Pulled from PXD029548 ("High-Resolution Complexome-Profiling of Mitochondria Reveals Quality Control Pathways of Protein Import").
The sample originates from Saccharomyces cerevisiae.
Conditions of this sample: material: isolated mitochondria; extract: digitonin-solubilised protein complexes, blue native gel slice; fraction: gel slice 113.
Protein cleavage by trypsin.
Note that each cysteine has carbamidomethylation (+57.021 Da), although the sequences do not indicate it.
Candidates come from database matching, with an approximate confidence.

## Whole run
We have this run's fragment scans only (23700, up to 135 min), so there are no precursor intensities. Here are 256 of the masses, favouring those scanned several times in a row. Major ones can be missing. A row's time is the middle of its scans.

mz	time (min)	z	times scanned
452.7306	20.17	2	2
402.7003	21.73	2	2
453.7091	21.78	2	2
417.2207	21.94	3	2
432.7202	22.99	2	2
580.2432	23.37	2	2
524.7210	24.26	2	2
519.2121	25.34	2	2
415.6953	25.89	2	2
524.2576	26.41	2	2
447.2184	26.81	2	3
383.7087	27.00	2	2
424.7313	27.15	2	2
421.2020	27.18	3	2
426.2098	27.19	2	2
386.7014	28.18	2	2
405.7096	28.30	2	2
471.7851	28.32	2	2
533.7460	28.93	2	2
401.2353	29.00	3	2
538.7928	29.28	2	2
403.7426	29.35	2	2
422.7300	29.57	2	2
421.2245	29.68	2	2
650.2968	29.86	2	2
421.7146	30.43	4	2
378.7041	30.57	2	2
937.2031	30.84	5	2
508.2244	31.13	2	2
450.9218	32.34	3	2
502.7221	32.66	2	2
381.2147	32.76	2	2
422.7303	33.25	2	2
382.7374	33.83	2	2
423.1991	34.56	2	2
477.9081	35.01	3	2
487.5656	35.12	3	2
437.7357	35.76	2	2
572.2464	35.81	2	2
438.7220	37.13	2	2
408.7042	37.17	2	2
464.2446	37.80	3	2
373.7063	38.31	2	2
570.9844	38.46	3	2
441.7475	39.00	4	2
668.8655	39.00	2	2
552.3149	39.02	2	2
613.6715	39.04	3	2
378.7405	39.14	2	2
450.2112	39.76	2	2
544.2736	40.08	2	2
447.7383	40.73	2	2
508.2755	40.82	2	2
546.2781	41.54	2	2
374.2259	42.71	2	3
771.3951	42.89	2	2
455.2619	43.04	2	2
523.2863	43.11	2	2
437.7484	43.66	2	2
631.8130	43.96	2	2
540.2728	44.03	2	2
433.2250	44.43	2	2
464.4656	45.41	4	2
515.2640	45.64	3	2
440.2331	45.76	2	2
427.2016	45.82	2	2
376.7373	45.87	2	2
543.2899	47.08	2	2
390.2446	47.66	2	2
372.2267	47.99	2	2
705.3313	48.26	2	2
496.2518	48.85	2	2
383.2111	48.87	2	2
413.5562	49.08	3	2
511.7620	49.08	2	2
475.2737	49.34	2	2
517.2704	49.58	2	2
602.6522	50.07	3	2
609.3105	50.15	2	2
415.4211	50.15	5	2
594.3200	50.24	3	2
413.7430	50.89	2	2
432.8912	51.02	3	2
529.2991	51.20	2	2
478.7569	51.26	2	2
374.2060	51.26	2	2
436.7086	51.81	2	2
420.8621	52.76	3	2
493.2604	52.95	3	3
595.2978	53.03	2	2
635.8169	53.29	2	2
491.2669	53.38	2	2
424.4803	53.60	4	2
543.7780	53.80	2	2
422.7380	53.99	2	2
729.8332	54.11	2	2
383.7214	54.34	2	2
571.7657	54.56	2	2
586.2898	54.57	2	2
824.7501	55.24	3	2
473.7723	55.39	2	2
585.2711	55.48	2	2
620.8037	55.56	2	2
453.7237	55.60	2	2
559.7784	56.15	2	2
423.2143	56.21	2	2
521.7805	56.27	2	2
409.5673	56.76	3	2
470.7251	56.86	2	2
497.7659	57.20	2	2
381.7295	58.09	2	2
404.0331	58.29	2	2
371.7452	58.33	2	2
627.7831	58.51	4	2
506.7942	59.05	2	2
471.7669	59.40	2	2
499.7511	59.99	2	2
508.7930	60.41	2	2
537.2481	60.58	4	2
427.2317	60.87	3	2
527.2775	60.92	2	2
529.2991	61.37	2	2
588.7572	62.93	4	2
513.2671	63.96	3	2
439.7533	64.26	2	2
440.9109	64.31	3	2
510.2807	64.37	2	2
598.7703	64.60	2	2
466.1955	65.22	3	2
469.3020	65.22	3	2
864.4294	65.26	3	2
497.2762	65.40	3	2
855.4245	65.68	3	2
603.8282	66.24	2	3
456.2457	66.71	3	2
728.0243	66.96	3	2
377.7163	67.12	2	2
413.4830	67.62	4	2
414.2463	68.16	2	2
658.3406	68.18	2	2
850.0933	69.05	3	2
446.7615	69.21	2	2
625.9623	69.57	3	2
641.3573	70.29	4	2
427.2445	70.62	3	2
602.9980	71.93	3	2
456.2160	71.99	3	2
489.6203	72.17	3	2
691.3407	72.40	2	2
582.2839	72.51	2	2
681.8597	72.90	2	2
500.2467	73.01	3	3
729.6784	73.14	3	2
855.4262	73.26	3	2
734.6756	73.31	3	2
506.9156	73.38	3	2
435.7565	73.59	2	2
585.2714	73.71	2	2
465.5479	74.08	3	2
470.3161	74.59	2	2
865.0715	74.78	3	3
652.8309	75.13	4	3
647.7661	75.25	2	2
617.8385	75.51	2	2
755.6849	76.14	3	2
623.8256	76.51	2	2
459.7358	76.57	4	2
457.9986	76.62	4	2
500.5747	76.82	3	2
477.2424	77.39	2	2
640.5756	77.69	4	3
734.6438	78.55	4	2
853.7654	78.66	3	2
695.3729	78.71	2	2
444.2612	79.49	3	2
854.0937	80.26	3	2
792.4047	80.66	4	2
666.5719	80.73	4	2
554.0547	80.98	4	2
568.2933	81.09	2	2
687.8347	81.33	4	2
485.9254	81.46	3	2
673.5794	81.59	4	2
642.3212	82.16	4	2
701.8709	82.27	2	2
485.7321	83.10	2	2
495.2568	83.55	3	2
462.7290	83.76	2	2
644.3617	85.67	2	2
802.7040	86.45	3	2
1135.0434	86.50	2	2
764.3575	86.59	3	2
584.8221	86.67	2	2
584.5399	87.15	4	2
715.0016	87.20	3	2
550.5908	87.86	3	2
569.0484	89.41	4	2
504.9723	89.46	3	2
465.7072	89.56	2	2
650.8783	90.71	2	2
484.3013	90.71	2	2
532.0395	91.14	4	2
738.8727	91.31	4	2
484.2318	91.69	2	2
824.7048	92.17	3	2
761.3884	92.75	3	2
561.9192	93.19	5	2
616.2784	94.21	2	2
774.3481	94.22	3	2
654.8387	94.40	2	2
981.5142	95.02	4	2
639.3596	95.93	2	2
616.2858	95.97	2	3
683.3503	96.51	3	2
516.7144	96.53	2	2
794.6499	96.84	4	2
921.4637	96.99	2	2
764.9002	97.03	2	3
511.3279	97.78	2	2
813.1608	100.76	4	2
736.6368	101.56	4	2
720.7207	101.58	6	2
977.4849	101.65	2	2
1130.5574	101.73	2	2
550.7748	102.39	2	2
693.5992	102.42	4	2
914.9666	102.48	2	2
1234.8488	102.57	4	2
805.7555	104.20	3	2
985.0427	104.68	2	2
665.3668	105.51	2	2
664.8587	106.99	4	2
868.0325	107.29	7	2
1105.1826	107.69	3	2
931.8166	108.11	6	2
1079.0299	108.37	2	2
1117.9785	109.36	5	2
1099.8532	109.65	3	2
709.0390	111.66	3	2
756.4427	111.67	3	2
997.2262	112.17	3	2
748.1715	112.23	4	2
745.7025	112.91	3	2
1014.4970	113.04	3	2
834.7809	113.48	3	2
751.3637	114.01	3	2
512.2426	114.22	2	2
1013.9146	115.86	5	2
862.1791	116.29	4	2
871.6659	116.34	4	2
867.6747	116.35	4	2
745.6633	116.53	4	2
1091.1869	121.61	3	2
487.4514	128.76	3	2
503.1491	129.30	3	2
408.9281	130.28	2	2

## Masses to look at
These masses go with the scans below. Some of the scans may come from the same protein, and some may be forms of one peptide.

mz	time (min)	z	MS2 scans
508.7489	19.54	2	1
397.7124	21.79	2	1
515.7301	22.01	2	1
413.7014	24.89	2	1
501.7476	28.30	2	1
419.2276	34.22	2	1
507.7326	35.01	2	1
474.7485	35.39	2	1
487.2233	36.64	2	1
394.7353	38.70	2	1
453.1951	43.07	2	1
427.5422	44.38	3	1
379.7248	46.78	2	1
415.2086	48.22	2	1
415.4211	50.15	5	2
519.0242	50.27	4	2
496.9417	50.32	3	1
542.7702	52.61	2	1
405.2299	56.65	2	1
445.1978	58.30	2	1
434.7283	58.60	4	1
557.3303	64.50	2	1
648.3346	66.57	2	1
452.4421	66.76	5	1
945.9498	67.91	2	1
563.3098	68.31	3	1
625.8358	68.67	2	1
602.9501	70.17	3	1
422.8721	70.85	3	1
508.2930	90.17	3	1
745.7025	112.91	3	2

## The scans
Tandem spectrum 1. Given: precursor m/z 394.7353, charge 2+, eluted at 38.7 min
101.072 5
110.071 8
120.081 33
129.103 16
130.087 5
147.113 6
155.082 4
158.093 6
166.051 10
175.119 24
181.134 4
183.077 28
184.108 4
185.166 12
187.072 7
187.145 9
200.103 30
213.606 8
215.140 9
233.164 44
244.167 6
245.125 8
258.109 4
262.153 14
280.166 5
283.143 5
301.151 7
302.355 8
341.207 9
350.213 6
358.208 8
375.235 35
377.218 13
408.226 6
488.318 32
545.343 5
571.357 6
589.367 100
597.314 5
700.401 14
Peak identities: 101.072: immonium Q, 158.093: y1-NH3+, 175.119: y1+, 183.077: b2-NH3+, 187.145: internal-TI-CO, 200.103: b2+, 215.140: internal-TI, 245.125: y2-NH3+, 262.153: y2+, 283.143: b3-H2O+, 301.151: b3+, 350.213: y6-H2O++, 358.208: y3-NH3+, 375.235: y3+, 488.318: y4+, 571.357: y5-H2O+, 589.367: y5+, 700.401: y6-NH3+
Plausible peptides:
  AQTILSR (99%)
Protein: Small ribosomal subunit protein uS7m (RSM7, P47150)

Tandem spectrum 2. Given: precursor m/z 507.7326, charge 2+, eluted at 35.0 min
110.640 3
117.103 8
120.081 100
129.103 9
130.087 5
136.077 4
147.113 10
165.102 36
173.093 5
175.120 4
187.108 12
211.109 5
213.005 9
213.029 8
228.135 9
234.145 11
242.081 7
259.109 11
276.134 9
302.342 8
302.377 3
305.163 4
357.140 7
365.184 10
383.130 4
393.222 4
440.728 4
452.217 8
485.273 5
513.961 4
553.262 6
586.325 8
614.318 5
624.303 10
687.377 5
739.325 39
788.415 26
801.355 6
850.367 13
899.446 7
Peak identities: 120.081: immonium F, 129.103: y1-H2O+, 130.087: y1-NH3+, 147.113: y1+, 173.093: internal-AT, 234.145: y2+, 259.109: b2-NH3+, 276.134: b2+, 365.184: y3+, 452.217: y4+, 553.262: y5+, 624.303: y6+, 739.325: y7+, 850.367: y8-NH3+
Plausible peptides:
  FQDATSMSK (99%)
Protein: Peroxisomal acyl-coenzyme A thioester hydrolase 1 (TES1, P41903)

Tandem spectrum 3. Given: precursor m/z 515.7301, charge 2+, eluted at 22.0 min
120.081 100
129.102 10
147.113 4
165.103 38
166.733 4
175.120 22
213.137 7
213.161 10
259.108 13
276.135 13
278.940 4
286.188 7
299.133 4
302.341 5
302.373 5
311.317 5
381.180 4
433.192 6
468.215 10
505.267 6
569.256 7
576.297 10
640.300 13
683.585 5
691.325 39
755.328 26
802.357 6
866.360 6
Against scan 2, this peptide measures about 16.00 Da heavier. The peaks in common include scan 2's b2+ and y1+. Moved by the same mass: that scan's y3+ to 381.180, y4+ to 468.215, y5+ to 569.256, y6+ to 640.300, y7+ to 755.328.
Peak identities: 120.081: immonium F, 129.102: y1-H2O+, 147.113: y1+, 259.108: b2-NH3+, 276.135: b2+, 381.180: y3+, 433.192: y8-H2O++, 468.215: y4+, 505.267: y5-CH4SO+, 569.256: y5+, 576.297: y6-CH4SO+, 640.300: y6+, 691.325: y7-CH4SO+, 755.328: y7+, 866.360: y8-NH3+
Plausible peptides:
  FQDATSM(ox)SK (99%)
Protein: Peroxisomal acyl-coenzyme A thioester hydrolase 1 (TES1, P41903)

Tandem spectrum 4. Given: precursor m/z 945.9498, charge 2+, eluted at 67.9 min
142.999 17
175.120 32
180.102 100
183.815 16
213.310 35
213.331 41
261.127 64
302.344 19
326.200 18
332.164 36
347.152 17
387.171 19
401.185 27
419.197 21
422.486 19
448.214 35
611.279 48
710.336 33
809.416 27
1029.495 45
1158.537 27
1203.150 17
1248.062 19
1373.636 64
Peak identities: 175.120: y1+, 261.127: b2+, 332.164: b3+, 401.185: b4-H2O+, 419.197: b4+, 448.214: y4+, 611.279: y5+, 809.416: y7+, 1029.495: y9+, 1158.537: y10+, 1373.636: y12+
Plausible peptides:
  IM(ox)ASVSQEGYVVYGSER (99%)
Protein: Peroxisomal acyl-coenzyme A thioester hydrolase 1 (TES1, P41903)

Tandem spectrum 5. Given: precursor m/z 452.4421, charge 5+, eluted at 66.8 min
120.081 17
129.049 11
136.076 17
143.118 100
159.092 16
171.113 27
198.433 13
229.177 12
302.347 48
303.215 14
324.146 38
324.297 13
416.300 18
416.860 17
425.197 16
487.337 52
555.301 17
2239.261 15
Peak identities: 143.118: a2+, 159.092: immonium W, 171.113: b2+, 303.215: y2+, 324.146: internal-WH, 416.300: y3+, 425.197: internal-WHT, 487.337: y4+, 555.301: y16+++
Plausible peptides:
  GLWHTPADQTGHGSLNVALRK (90%)
Protein: Isocitrate dehydrogenase [NAD] subunit 1, mitochondrial (IDH1, P28834)

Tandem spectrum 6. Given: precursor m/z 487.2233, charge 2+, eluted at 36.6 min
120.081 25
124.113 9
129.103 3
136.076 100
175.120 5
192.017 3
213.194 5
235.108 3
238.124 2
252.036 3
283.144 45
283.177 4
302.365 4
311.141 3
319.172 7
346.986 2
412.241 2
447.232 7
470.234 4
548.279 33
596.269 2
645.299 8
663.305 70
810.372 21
Peak identities: 120.081: immonium F, 136.076: immonium Y, 175.120: y1+, 283.144: a2+, 311.141: b2+, 319.172: y3+, 447.232: y4+, 548.279: y5+, 645.299: y6-H2O+, 663.305: y6+, 810.372: y7+
Plausible peptides:
  YFDTQSGR (99%)
Protein: Peroxisomal acyl-coenzyme A thioester hydrolase 1 (TES1, P41903)

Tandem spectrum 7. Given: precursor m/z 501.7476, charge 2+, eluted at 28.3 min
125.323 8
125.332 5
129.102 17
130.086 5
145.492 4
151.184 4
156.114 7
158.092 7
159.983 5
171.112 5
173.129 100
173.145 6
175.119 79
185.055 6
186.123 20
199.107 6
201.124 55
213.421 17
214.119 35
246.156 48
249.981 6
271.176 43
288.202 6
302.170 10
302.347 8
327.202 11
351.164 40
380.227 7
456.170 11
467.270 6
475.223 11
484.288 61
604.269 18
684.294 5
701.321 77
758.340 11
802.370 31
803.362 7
Peak identities: 158.092: y1-NH3+, 171.112: internal-TP-CO, 173.129: a2+, 175.119: y1+, 199.107: internal-TP, 201.124: b2+, 246.156: y2+, 302.170: b3+, 351.164: y6++, 456.170: internal-PEND, 475.223: y4+, 604.269: y5+, 684.294: y6-NH3+, 701.321: y6+, 802.370: y7+
Plausible peptides:
  SITPENDAR (99%)
Protein: Peroxisomal acyl-coenzyme A thioester hydrolase 1 (TES1, P41903)

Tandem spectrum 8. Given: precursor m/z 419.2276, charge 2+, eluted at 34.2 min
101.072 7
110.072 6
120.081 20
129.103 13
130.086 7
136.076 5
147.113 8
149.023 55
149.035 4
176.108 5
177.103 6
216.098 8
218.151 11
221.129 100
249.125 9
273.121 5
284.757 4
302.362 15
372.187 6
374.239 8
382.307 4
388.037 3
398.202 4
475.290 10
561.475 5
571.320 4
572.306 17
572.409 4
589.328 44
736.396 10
Peak identities: 120.081: immonium F, 129.103: y1-H2O+, 130.086: y1-NH3+, 147.113: y1+, 216.098: internal-NT, 218.151: y2+, 221.129: a2+, 249.125: b2+, 273.121: internal-NTG, 372.187: internal-NTGV, 374.239: y4+, 475.290: y5+, 571.320: y6-H2O+, 572.306: y6-NH3+, 589.328: y6+, 736.396: y7+
Plausible peptides:
  TFNTGVAK (99%)
Protein: Small ribosomal subunit protein uS7m (RSM7, P47150)

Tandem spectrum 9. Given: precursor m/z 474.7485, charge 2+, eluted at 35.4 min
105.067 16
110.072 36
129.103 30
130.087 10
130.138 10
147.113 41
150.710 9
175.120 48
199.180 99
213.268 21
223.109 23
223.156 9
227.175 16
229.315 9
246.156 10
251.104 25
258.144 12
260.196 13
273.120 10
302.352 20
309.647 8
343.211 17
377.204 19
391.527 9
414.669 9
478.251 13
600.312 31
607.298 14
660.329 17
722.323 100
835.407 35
Peak identities: 129.103: y1-H2O+, 130.087: y1-NH3+, 147.113: y1+, 199.180: a2+, 227.175: b2+, 258.144: y2-H2O+, 377.204: y3+, 478.251: y4+, 607.298: y5+, 722.323: y6+, 835.407: y7+
Plausible peptides:
  LLDETTEK (99%)
Protein: Serine/threonine-protein kinase VPS15 (VPS15, P22219)

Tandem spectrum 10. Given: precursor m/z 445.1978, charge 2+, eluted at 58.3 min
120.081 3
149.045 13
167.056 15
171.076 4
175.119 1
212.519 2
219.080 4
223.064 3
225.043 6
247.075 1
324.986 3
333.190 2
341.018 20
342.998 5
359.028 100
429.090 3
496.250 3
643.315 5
Peak identities: 120.081: immonium F, 175.119: y1+, 219.080: a2+, 247.075: b2+, 333.190: y3+, 496.250: y4+, 643.315: y5+
Plausible peptides:
  DMFYSAR (90%)
Protein: Peroxisomal acyl-coenzyme A thioester hydrolase 1 (TES1, P41903)

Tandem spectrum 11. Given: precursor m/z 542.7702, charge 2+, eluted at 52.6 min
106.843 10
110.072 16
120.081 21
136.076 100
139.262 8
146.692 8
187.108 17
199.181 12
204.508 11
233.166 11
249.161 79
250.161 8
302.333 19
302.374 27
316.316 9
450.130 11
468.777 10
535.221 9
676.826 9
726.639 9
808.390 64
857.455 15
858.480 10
Peak identities: -
Plausible peptides: no reliable match

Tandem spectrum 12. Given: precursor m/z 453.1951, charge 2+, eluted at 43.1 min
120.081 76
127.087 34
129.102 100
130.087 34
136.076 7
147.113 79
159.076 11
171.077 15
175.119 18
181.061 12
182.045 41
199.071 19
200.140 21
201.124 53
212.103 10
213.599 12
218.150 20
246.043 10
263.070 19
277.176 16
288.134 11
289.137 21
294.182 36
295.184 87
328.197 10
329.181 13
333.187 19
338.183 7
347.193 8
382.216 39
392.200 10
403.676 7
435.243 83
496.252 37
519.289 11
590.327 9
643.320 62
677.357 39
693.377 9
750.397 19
Against scan 10, the neutral mass is about 15.99 Da heavier. Shared peaks include scan 10's y1+, y3+, y4+ and y5+. Moved by the same mass: scan 10's b2+ to 263.070.
Peak identities: 120.081: immonium F, 136.076: immonium Y, 175.119: y1+, 199.071: b2-CH4SO+, 263.070: b2+, 333.187: y3+, 496.252: y4+, 643.320: y5+
Plausible peptides:
  DM(ox)FYSAR (98%)
Protein: Peroxisomal acyl-coenzyme A thioester hydrolase 1 (TES1, P41903)

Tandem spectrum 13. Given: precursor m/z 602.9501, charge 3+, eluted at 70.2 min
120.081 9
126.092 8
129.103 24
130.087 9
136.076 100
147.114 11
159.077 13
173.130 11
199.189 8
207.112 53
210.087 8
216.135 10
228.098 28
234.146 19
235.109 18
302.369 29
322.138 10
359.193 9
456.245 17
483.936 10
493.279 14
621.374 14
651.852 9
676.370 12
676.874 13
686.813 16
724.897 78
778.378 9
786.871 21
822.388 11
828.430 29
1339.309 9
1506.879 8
Peak identities: 120.081: immonium F, 129.103: y1-H2O+, 130.087: y1-NH3+, 136.076: immonium Y, 147.114: y1+, 159.077: internal-AS, 207.112: a2+, 216.135: y2-H2O+, 234.146: y2+, 235.109: b2+, 322.138: b3+, 359.193: internal-ASLS, 686.813: y12++, 786.871: y14++, 822.388: y15++
Plausible peptides:
  YASLSDRFQDATSMSK (90%)
Protein: Peroxisomal acyl-coenzyme A thioester hydrolase 1 (TES1, P41903)

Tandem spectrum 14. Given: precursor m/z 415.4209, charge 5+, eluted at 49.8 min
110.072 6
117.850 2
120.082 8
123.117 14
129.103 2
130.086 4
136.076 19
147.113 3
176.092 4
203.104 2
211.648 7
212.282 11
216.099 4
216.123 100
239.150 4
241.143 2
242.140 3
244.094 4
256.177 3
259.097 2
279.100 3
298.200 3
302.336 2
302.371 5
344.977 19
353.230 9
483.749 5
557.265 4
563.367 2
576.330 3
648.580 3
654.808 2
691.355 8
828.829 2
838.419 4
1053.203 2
Peak identities: 110.072: immonium H, 129.103: y1-H2O+, 130.086: y1-NH3+, 147.113: y1+, 239.150: b2-NH3+, 256.177: b2+, 344.977: y16^5, 353.230: b3+, 563.367: b5+, 654.808: y12++
Plausible peptides:
  VRPPITTVEHAGDESSLHK (90%)
Protein: Peroxisomal acyl-coenzyme A thioester hydrolase 1 (TES1, P41903)

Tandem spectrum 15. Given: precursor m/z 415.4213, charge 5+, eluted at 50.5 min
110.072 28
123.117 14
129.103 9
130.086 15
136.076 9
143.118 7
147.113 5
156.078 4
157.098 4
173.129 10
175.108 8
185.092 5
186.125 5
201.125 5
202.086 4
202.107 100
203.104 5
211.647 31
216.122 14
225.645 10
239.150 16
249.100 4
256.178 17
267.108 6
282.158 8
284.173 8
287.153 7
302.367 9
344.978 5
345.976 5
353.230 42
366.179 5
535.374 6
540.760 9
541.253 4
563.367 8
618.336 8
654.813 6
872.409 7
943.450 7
Same precursor as scan 14. The peaks in common include scan 14's b2+, b3+, b5+, y1+, y12++ and y16^5.
Peak identities: 110.072: immonium H, 129.103: y1-H2O+, 130.086: y1-NH3+, 147.113: y1+, 225.645: b4++, 239.150: b2-NH3+, 256.178: b2+, 284.173: y2+, 344.978: y16^5, 353.230: b3+, 366.179: internal-VEH, 535.374: a5+, 540.760: y10++, 563.367: b5+, 654.813: y12++, 872.409: y8+, 943.450: y9+
Plausible peptides:
  VRPPITTVEHAGDESSLHK (99%)
Protein: Peroxisomal acyl-coenzyme A thioester hydrolase 1 (TES1, P41903)

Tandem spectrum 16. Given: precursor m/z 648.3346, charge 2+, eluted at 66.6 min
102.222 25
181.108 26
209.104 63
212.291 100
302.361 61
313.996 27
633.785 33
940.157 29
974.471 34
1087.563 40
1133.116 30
Peak identities: -
Plausible peptides: not identified

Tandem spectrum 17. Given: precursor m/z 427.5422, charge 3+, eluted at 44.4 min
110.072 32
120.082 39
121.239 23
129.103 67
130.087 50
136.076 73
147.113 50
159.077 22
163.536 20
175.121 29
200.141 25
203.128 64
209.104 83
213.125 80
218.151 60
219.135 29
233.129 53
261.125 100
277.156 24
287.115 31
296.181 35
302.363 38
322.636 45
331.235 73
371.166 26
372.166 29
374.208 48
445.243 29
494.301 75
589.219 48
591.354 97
Peak identities: 110.072: immonium H, 129.103: y1-H2O+, 130.087: y1-NH3+, 136.076: immonium Y, 147.113: y1+, 159.077: internal-GT, 200.141: y2-H2O+, 209.104: b2+, 218.151: y2+, 233.129: internal-PY-CO, 261.125: internal-PY, 277.156: internal-YL, 296.181: y5++, 331.235: y3+, 372.166: b3+, 374.208: internal-PYL, 445.243: internal-PYLA, 494.301: y4+, 589.219: b5+, 591.354: y5+
Plausible peptides:
  AHYCGTPYLAK (99%)
Protein: Vacuolar protein sorting-associated protein 1 (VPS1, P21576)

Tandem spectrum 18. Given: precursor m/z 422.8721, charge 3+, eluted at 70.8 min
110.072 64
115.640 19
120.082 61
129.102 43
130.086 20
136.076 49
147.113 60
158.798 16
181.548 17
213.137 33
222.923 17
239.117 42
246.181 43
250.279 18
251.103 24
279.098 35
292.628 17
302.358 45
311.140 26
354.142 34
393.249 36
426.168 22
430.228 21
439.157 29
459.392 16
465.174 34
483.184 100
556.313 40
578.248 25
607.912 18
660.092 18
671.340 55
Peak identities: 110.072: immonium H, 120.082: immonium F, 129.102: y1-H2O+, 130.086: y1-NH3+, 136.076: immonium Y, 147.113: y1+, 239.117: b2+, 246.181: y2+, 251.103: internal-DY-CO, 279.098: internal-DY, 311.140: internal-YF, 354.142: b3+, 393.249: y3+, 426.168: internal-DYF, 465.174: b4-H2O+, 483.184: b4+, 556.313: y4+, 671.340: y5+
Plausible peptides:
  HTDELDYFVK (99%)
Protein: Peroxisomal acyl-coenzyme A thioester hydrolase 1 (TES1, P41903)

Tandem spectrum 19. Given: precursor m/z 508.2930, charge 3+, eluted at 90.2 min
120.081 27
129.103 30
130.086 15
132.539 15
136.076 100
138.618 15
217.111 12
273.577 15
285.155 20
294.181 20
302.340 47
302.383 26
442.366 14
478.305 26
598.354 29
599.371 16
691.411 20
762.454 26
Peak identities: 120.081: b2-H2O++, 129.103: y1-H2O+, 130.086: y1-NH3+, 136.076: immonium Y, 285.155: internal-ANV, 294.181: y2+, 478.305: y4+, 598.354: b5+, 691.411: y6+, 762.454: y7+
Plausible peptides:
  KQLDIYANVALFK (90%)
Protein: Isocitrate dehydrogenase [NAD] subunit 1, mitochondrial (IDH1, P28834)

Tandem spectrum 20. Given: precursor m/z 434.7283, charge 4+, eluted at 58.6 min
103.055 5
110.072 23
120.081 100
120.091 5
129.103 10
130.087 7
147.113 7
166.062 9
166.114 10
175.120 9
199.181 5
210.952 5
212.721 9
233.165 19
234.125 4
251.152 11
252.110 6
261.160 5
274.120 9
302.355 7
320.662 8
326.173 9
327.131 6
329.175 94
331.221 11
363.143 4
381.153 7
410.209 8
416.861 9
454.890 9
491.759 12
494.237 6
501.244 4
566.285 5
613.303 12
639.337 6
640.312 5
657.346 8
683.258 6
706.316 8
Peak identities: 110.072: immonium H, 120.081: immonium F, 166.114: y2++, 175.120: y1+, 233.165: a2+, 251.152: internal-IH, 252.110: internal-HN, 261.160: b2+, 320.662: y5-NH3++, 326.173: internal-PID, 327.131: internal-DPN, 329.175: y5++, 331.221: y2+, 363.143: internal-HNE-H2O, 381.153: internal-HNE, 454.890: y11+++, 491.759: y8++, 494.237: internal-IHNE, 613.303: y10++, 639.337: y5-H2O+, 640.312: y5-NH3+, 657.346: y5+
Plausible peptides:
  FLIHNEPIDPNDRR (99%)
Protein: Long-chain-fatty-acid--CoA ligase 3 (FAA3, P39002)

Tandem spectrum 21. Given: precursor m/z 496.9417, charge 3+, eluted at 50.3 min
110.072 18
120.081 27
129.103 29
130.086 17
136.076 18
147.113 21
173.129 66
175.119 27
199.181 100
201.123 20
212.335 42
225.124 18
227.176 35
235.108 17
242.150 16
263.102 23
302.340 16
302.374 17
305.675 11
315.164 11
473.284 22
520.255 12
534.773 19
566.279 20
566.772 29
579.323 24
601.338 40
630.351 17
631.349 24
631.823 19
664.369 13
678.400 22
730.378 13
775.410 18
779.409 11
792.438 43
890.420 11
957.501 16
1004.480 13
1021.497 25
Peak identities: -
Plausible peptides: no peptide assigned

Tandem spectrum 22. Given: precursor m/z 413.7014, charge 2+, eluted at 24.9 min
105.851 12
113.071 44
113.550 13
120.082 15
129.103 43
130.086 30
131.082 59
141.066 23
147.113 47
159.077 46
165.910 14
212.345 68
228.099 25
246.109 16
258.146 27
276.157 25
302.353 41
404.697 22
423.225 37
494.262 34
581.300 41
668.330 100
Peak identities: 120.082: immonium F, 129.103: y1-H2O+, 130.086: y1-NH3+, 131.082: a2+, 141.066: b2-H2O+, 147.113: y1+, 159.077: b2+, 228.099: b3-H2O+, 246.109: b3+, 258.146: y2-H2O+, 276.157: y2+, 404.697: parent-H2O++, 423.225: y3+, 494.262: y4+, 581.300: y5+, 668.330: y6+
Plausible peptides:
  GTSSAFEK (99%)
Protein: Small ribosomal subunit protein uS7m (RSM7, P47150)

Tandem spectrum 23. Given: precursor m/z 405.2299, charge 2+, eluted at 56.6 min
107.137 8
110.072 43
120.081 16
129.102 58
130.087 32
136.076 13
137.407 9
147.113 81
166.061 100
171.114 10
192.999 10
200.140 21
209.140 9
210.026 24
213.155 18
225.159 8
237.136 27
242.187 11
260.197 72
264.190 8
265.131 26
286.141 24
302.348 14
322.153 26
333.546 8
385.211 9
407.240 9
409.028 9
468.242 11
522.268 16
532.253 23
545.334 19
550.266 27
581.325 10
Peak identities: 110.072: immonium H, 129.102: y1-H2O+, 130.087: y1-NH3+, 147.113: y1+, 166.061: b1+, 171.114: internal-GL, 237.136: a2+, 242.187: y2-H2O+, 260.197: y2+, 265.131: b2+, 286.141: internal-GLD, 322.153: b3+, 385.211: internal-VGLD, 522.268: a5+, 532.253: b5-H2O+, 545.334: y5+, 550.266: b5+
Plausible peptides:
  (fo)-HVGLDIK (90%)
Protein: Isocitrate dehydrogenase [NAD] subunit 1, mitochondrial (IDH1, P28834)

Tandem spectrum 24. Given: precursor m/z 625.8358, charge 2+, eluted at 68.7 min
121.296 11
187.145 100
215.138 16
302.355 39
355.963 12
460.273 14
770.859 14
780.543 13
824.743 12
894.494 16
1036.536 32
Peak identities: 187.145: a2+, 215.138: b2+, 460.273: y4+, 1036.536: y9+
Plausible peptides:
  TLNGEYIALEK (60%)
Protein: Long-chain-fatty-acid--CoA ligase 3 (FAA3, P39002) (or a close relative), if the peptide is right

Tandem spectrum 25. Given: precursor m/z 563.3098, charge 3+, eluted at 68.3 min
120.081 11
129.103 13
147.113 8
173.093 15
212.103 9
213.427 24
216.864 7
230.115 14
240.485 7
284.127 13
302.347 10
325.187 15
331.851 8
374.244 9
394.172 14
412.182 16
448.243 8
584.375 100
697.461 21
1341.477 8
Peak identities: -
Plausible peptides: unidentified

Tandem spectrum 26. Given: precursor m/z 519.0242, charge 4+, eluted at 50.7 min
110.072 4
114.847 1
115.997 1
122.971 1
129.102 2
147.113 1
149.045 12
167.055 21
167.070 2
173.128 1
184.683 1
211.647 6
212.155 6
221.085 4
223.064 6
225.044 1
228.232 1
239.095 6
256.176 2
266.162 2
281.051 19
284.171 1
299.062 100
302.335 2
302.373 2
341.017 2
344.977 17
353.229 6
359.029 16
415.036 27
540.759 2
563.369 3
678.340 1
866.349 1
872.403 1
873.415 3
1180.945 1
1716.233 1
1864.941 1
Same neutral mass as scan 14, at another charge. The peaks in common include that scan's b2+, b3+, b5+ and y1+.
Peak identities: 110.072: immonium H, 129.102: y1-H2O+, 147.113: y1+, 256.176: b2+, 266.162: y2-H2O+, 284.171: y2+, 353.229: b3+, 540.759: y10++, 563.369: b5+, 872.403: y8+
Plausible peptides:
  VRPPITTVEHAGDESSLHK (90%)
Protein: Peroxisomal acyl-coenzyme A thioester hydrolase 1 (TES1, P41903)

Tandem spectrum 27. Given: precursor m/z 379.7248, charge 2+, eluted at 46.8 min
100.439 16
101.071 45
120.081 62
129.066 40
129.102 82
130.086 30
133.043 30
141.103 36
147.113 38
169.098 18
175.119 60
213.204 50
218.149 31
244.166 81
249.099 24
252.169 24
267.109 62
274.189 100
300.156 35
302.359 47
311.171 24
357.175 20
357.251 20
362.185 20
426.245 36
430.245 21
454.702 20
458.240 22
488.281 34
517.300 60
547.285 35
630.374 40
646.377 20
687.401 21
Peak identities: 101.071: a2+, 129.066: b2+, 129.102: y1-H2O+, 130.086: y1-NH3+, 147.113: y1+, 218.149: y2+, 300.156: internal-IDA, 357.175: b4+, 517.300: y5+, 630.374: y6+, 687.401: y7+
Plausible peptides:
  AGIDALAK (99%)
Protein: Peroxisomal 2,4-dienoyl-CoA reductase SPS19 [(3E)-enoyl-CoA-producing] (SPS19, P32573)

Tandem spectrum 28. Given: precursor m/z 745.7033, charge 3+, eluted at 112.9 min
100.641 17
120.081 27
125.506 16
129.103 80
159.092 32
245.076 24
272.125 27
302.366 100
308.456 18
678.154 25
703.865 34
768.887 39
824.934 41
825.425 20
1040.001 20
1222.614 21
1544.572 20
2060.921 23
Peak identities: 120.081: immonium F, 129.103: a2+, 159.092: immonium W, 245.076: internal-DE, 272.125: b3+, 703.865: y12++, 824.934: y14++, 1040.001: y17++, 1222.614: y10+
Plausible peptides:
  GVDEWLEAINELREEFSAK (90%)
Protein: Small ribosomal subunit protein uS7m (RSM7, P47150)

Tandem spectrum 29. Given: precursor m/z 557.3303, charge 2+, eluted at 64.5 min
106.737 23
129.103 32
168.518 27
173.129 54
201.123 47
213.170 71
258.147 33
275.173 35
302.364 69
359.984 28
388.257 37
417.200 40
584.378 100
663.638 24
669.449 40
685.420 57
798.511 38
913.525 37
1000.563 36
Peak identities: 129.103: y1-H2O+, 173.129: a2+, 201.123: b2+, 258.147: y2-NH3+, 275.173: y2+, 388.257: y3+, 417.200: internal-SDLT, 584.378: y5+, 685.420: y6+, 798.511: y7+, 913.525: y8+, 1000.563: y9+
Plausible peptides:
  ISDLTPVLQK (99%)
Protein: Long-chain-fatty-acid--CoA ligase 3 (FAA3, P39002)

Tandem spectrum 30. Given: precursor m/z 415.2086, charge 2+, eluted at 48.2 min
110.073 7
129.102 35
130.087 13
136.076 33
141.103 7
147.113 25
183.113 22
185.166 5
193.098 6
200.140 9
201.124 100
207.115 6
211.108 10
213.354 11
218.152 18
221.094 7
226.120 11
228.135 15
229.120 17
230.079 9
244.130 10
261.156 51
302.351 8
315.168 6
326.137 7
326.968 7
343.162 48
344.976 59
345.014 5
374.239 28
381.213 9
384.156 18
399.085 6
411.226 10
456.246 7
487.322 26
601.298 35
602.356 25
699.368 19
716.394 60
Peak identities: 129.102: y1-H2O+, 130.087: y1-NH3+, 136.076: immonium Y, 147.113: y1+, 200.140: y2-H2O+, 201.124: a2+, 211.108: b2-H2O+, 218.152: y2+, 229.120: b2+, 381.213: y3+, 384.156: internal-GYY, 601.298: y5+
Plausible peptides:
  DLGYYAK (60%)
Protein: Long-chain-fatty-acid--CoA ligase 3 (FAA3, P39002), if the peptide is right

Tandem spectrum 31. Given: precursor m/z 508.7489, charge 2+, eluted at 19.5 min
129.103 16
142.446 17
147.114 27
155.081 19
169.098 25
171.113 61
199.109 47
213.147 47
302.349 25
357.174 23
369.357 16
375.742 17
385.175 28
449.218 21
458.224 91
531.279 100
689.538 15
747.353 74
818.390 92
Peak identities: 129.103: y1-H2O+, 147.114: y1+, 169.098: internal-PA, 171.113: a2+, 199.109: b2+, 357.174: b4+, 385.175: internal-PASE, 449.218: y9-H2O++, 458.224: y9++, 531.279: y5+, 747.353: y7+, 818.390: y8+
Plausible peptides:
  TPASEPSAEK (99%)
Protein: Small ribosomal subunit protein uS7m (RSM7, P47150)

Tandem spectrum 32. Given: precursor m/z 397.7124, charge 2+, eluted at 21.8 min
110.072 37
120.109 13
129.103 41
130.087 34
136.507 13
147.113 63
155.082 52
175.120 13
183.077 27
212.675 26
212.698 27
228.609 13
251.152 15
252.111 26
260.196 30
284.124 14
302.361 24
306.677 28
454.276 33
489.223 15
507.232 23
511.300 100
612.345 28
Peak identities: 110.072: immonium H, 129.103: y1-H2O+, 130.087: y1-NH3+, 147.113: y1+, 155.082: a2+, 183.077: b2+, 251.152: internal-HL, 252.111: internal-GGH, 260.196: y2+, 284.124: b3+, 306.677: y6++, 454.276: y4+, 511.300: y5+, 612.345: y6+
Plausible peptides:
  (pyro)-QATGGHLK (99%)
Protein: Long-chain-fatty-acid--CoA ligase 3 (FAA3, P39002)

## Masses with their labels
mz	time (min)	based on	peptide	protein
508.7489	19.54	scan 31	TPASEPSAEK	RSM7
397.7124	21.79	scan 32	(pyro)-QATGGHLK	FAA3
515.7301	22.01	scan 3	FQDATSM(ox)SK	TES1
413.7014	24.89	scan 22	GTSSAFEK	RSM7
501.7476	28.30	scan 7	SITPENDAR	TES1
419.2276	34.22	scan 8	TFNTGVAK	RSM7
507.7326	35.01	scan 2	FQDATSMSK	TES1
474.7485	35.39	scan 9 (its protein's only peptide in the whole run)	LLDETTEK	VPS15 (rests on one peptide)
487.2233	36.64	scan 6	YFDTQSGR	TES1
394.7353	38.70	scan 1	AQTILSR	RSM7
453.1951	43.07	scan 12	DM(ox)FYSAR	TES1
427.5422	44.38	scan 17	AHYCGTPYLAK	VPS1
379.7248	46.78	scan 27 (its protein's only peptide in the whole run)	AGIDALAK	SPS19 (rests on one peptide)
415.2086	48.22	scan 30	DLGYYAK (uncertain)	FAA3, if the peptide is right
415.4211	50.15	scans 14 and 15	VRPPITTVEHAGDESSLHK	TES1
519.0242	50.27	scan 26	VRPPITTVEHAGDESSLHK	TES1
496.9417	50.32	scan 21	unknown	-
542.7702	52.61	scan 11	unknown	-
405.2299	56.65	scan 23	(fo)-HVGLDIK	IDH1
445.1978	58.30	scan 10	DMFYSAR	TES1
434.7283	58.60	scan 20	FLIHNEPIDPNDRR	FAA3
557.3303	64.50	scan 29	ISDLTPVLQK	FAA3
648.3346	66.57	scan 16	unknown	-
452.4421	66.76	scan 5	GLWHTPADQTGHGSLNVALRK	IDH1
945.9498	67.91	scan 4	IM(ox)ASVSQEGYVVYGSER	TES1
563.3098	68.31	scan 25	unknown	-
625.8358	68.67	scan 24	TLNGEYIALEK (uncertain)	FAA3 (or a close relative), if the peptide is right
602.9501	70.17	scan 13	YASLSDRFQDATSMSK	TES1
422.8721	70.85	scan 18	HTDELDYFVK	TES1
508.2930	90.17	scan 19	KQLDIYANVALFK	IDH1
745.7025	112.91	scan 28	GVDEWLEAINELREEFSAK	RSM7

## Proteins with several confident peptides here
- Scans 1, 8, 22, 28 and 31: 5 peptides of Small ribosomal subunit protein uS7m (RSM7, P47150). These scans cover residues 32-60, 130-136, 168-175 and 222-229 of its 247 residues.
- Scans 2, 3, 4, 6, 7, 10, 12, 13, 14, 15, 18 and 26: 8 peptides of Peroxisomal acyl-coenzyme A thioester hydrolase 1 (TES1, P41903). These scans cover residues 164-179, 196-231, 240-248 and 319-343 of its 349 residues.
- Scans 5, 19 and 23: 3 peptides of Isocitrate dehydrogenase [NAD] subunit 1, mitochondrial (IDH1, P28834). These scans cover residues 90-122 and 286-292 of its 360 residues.
- Scans 20, 29 and 32: 3 peptides of Long-chain-fatty-acid--CoA ligase 3 (FAA3, P39002). These scans cover residues 199-212, 379-388 and 417-424 of its 694 residues. Scans 24 and 30 may belong here too.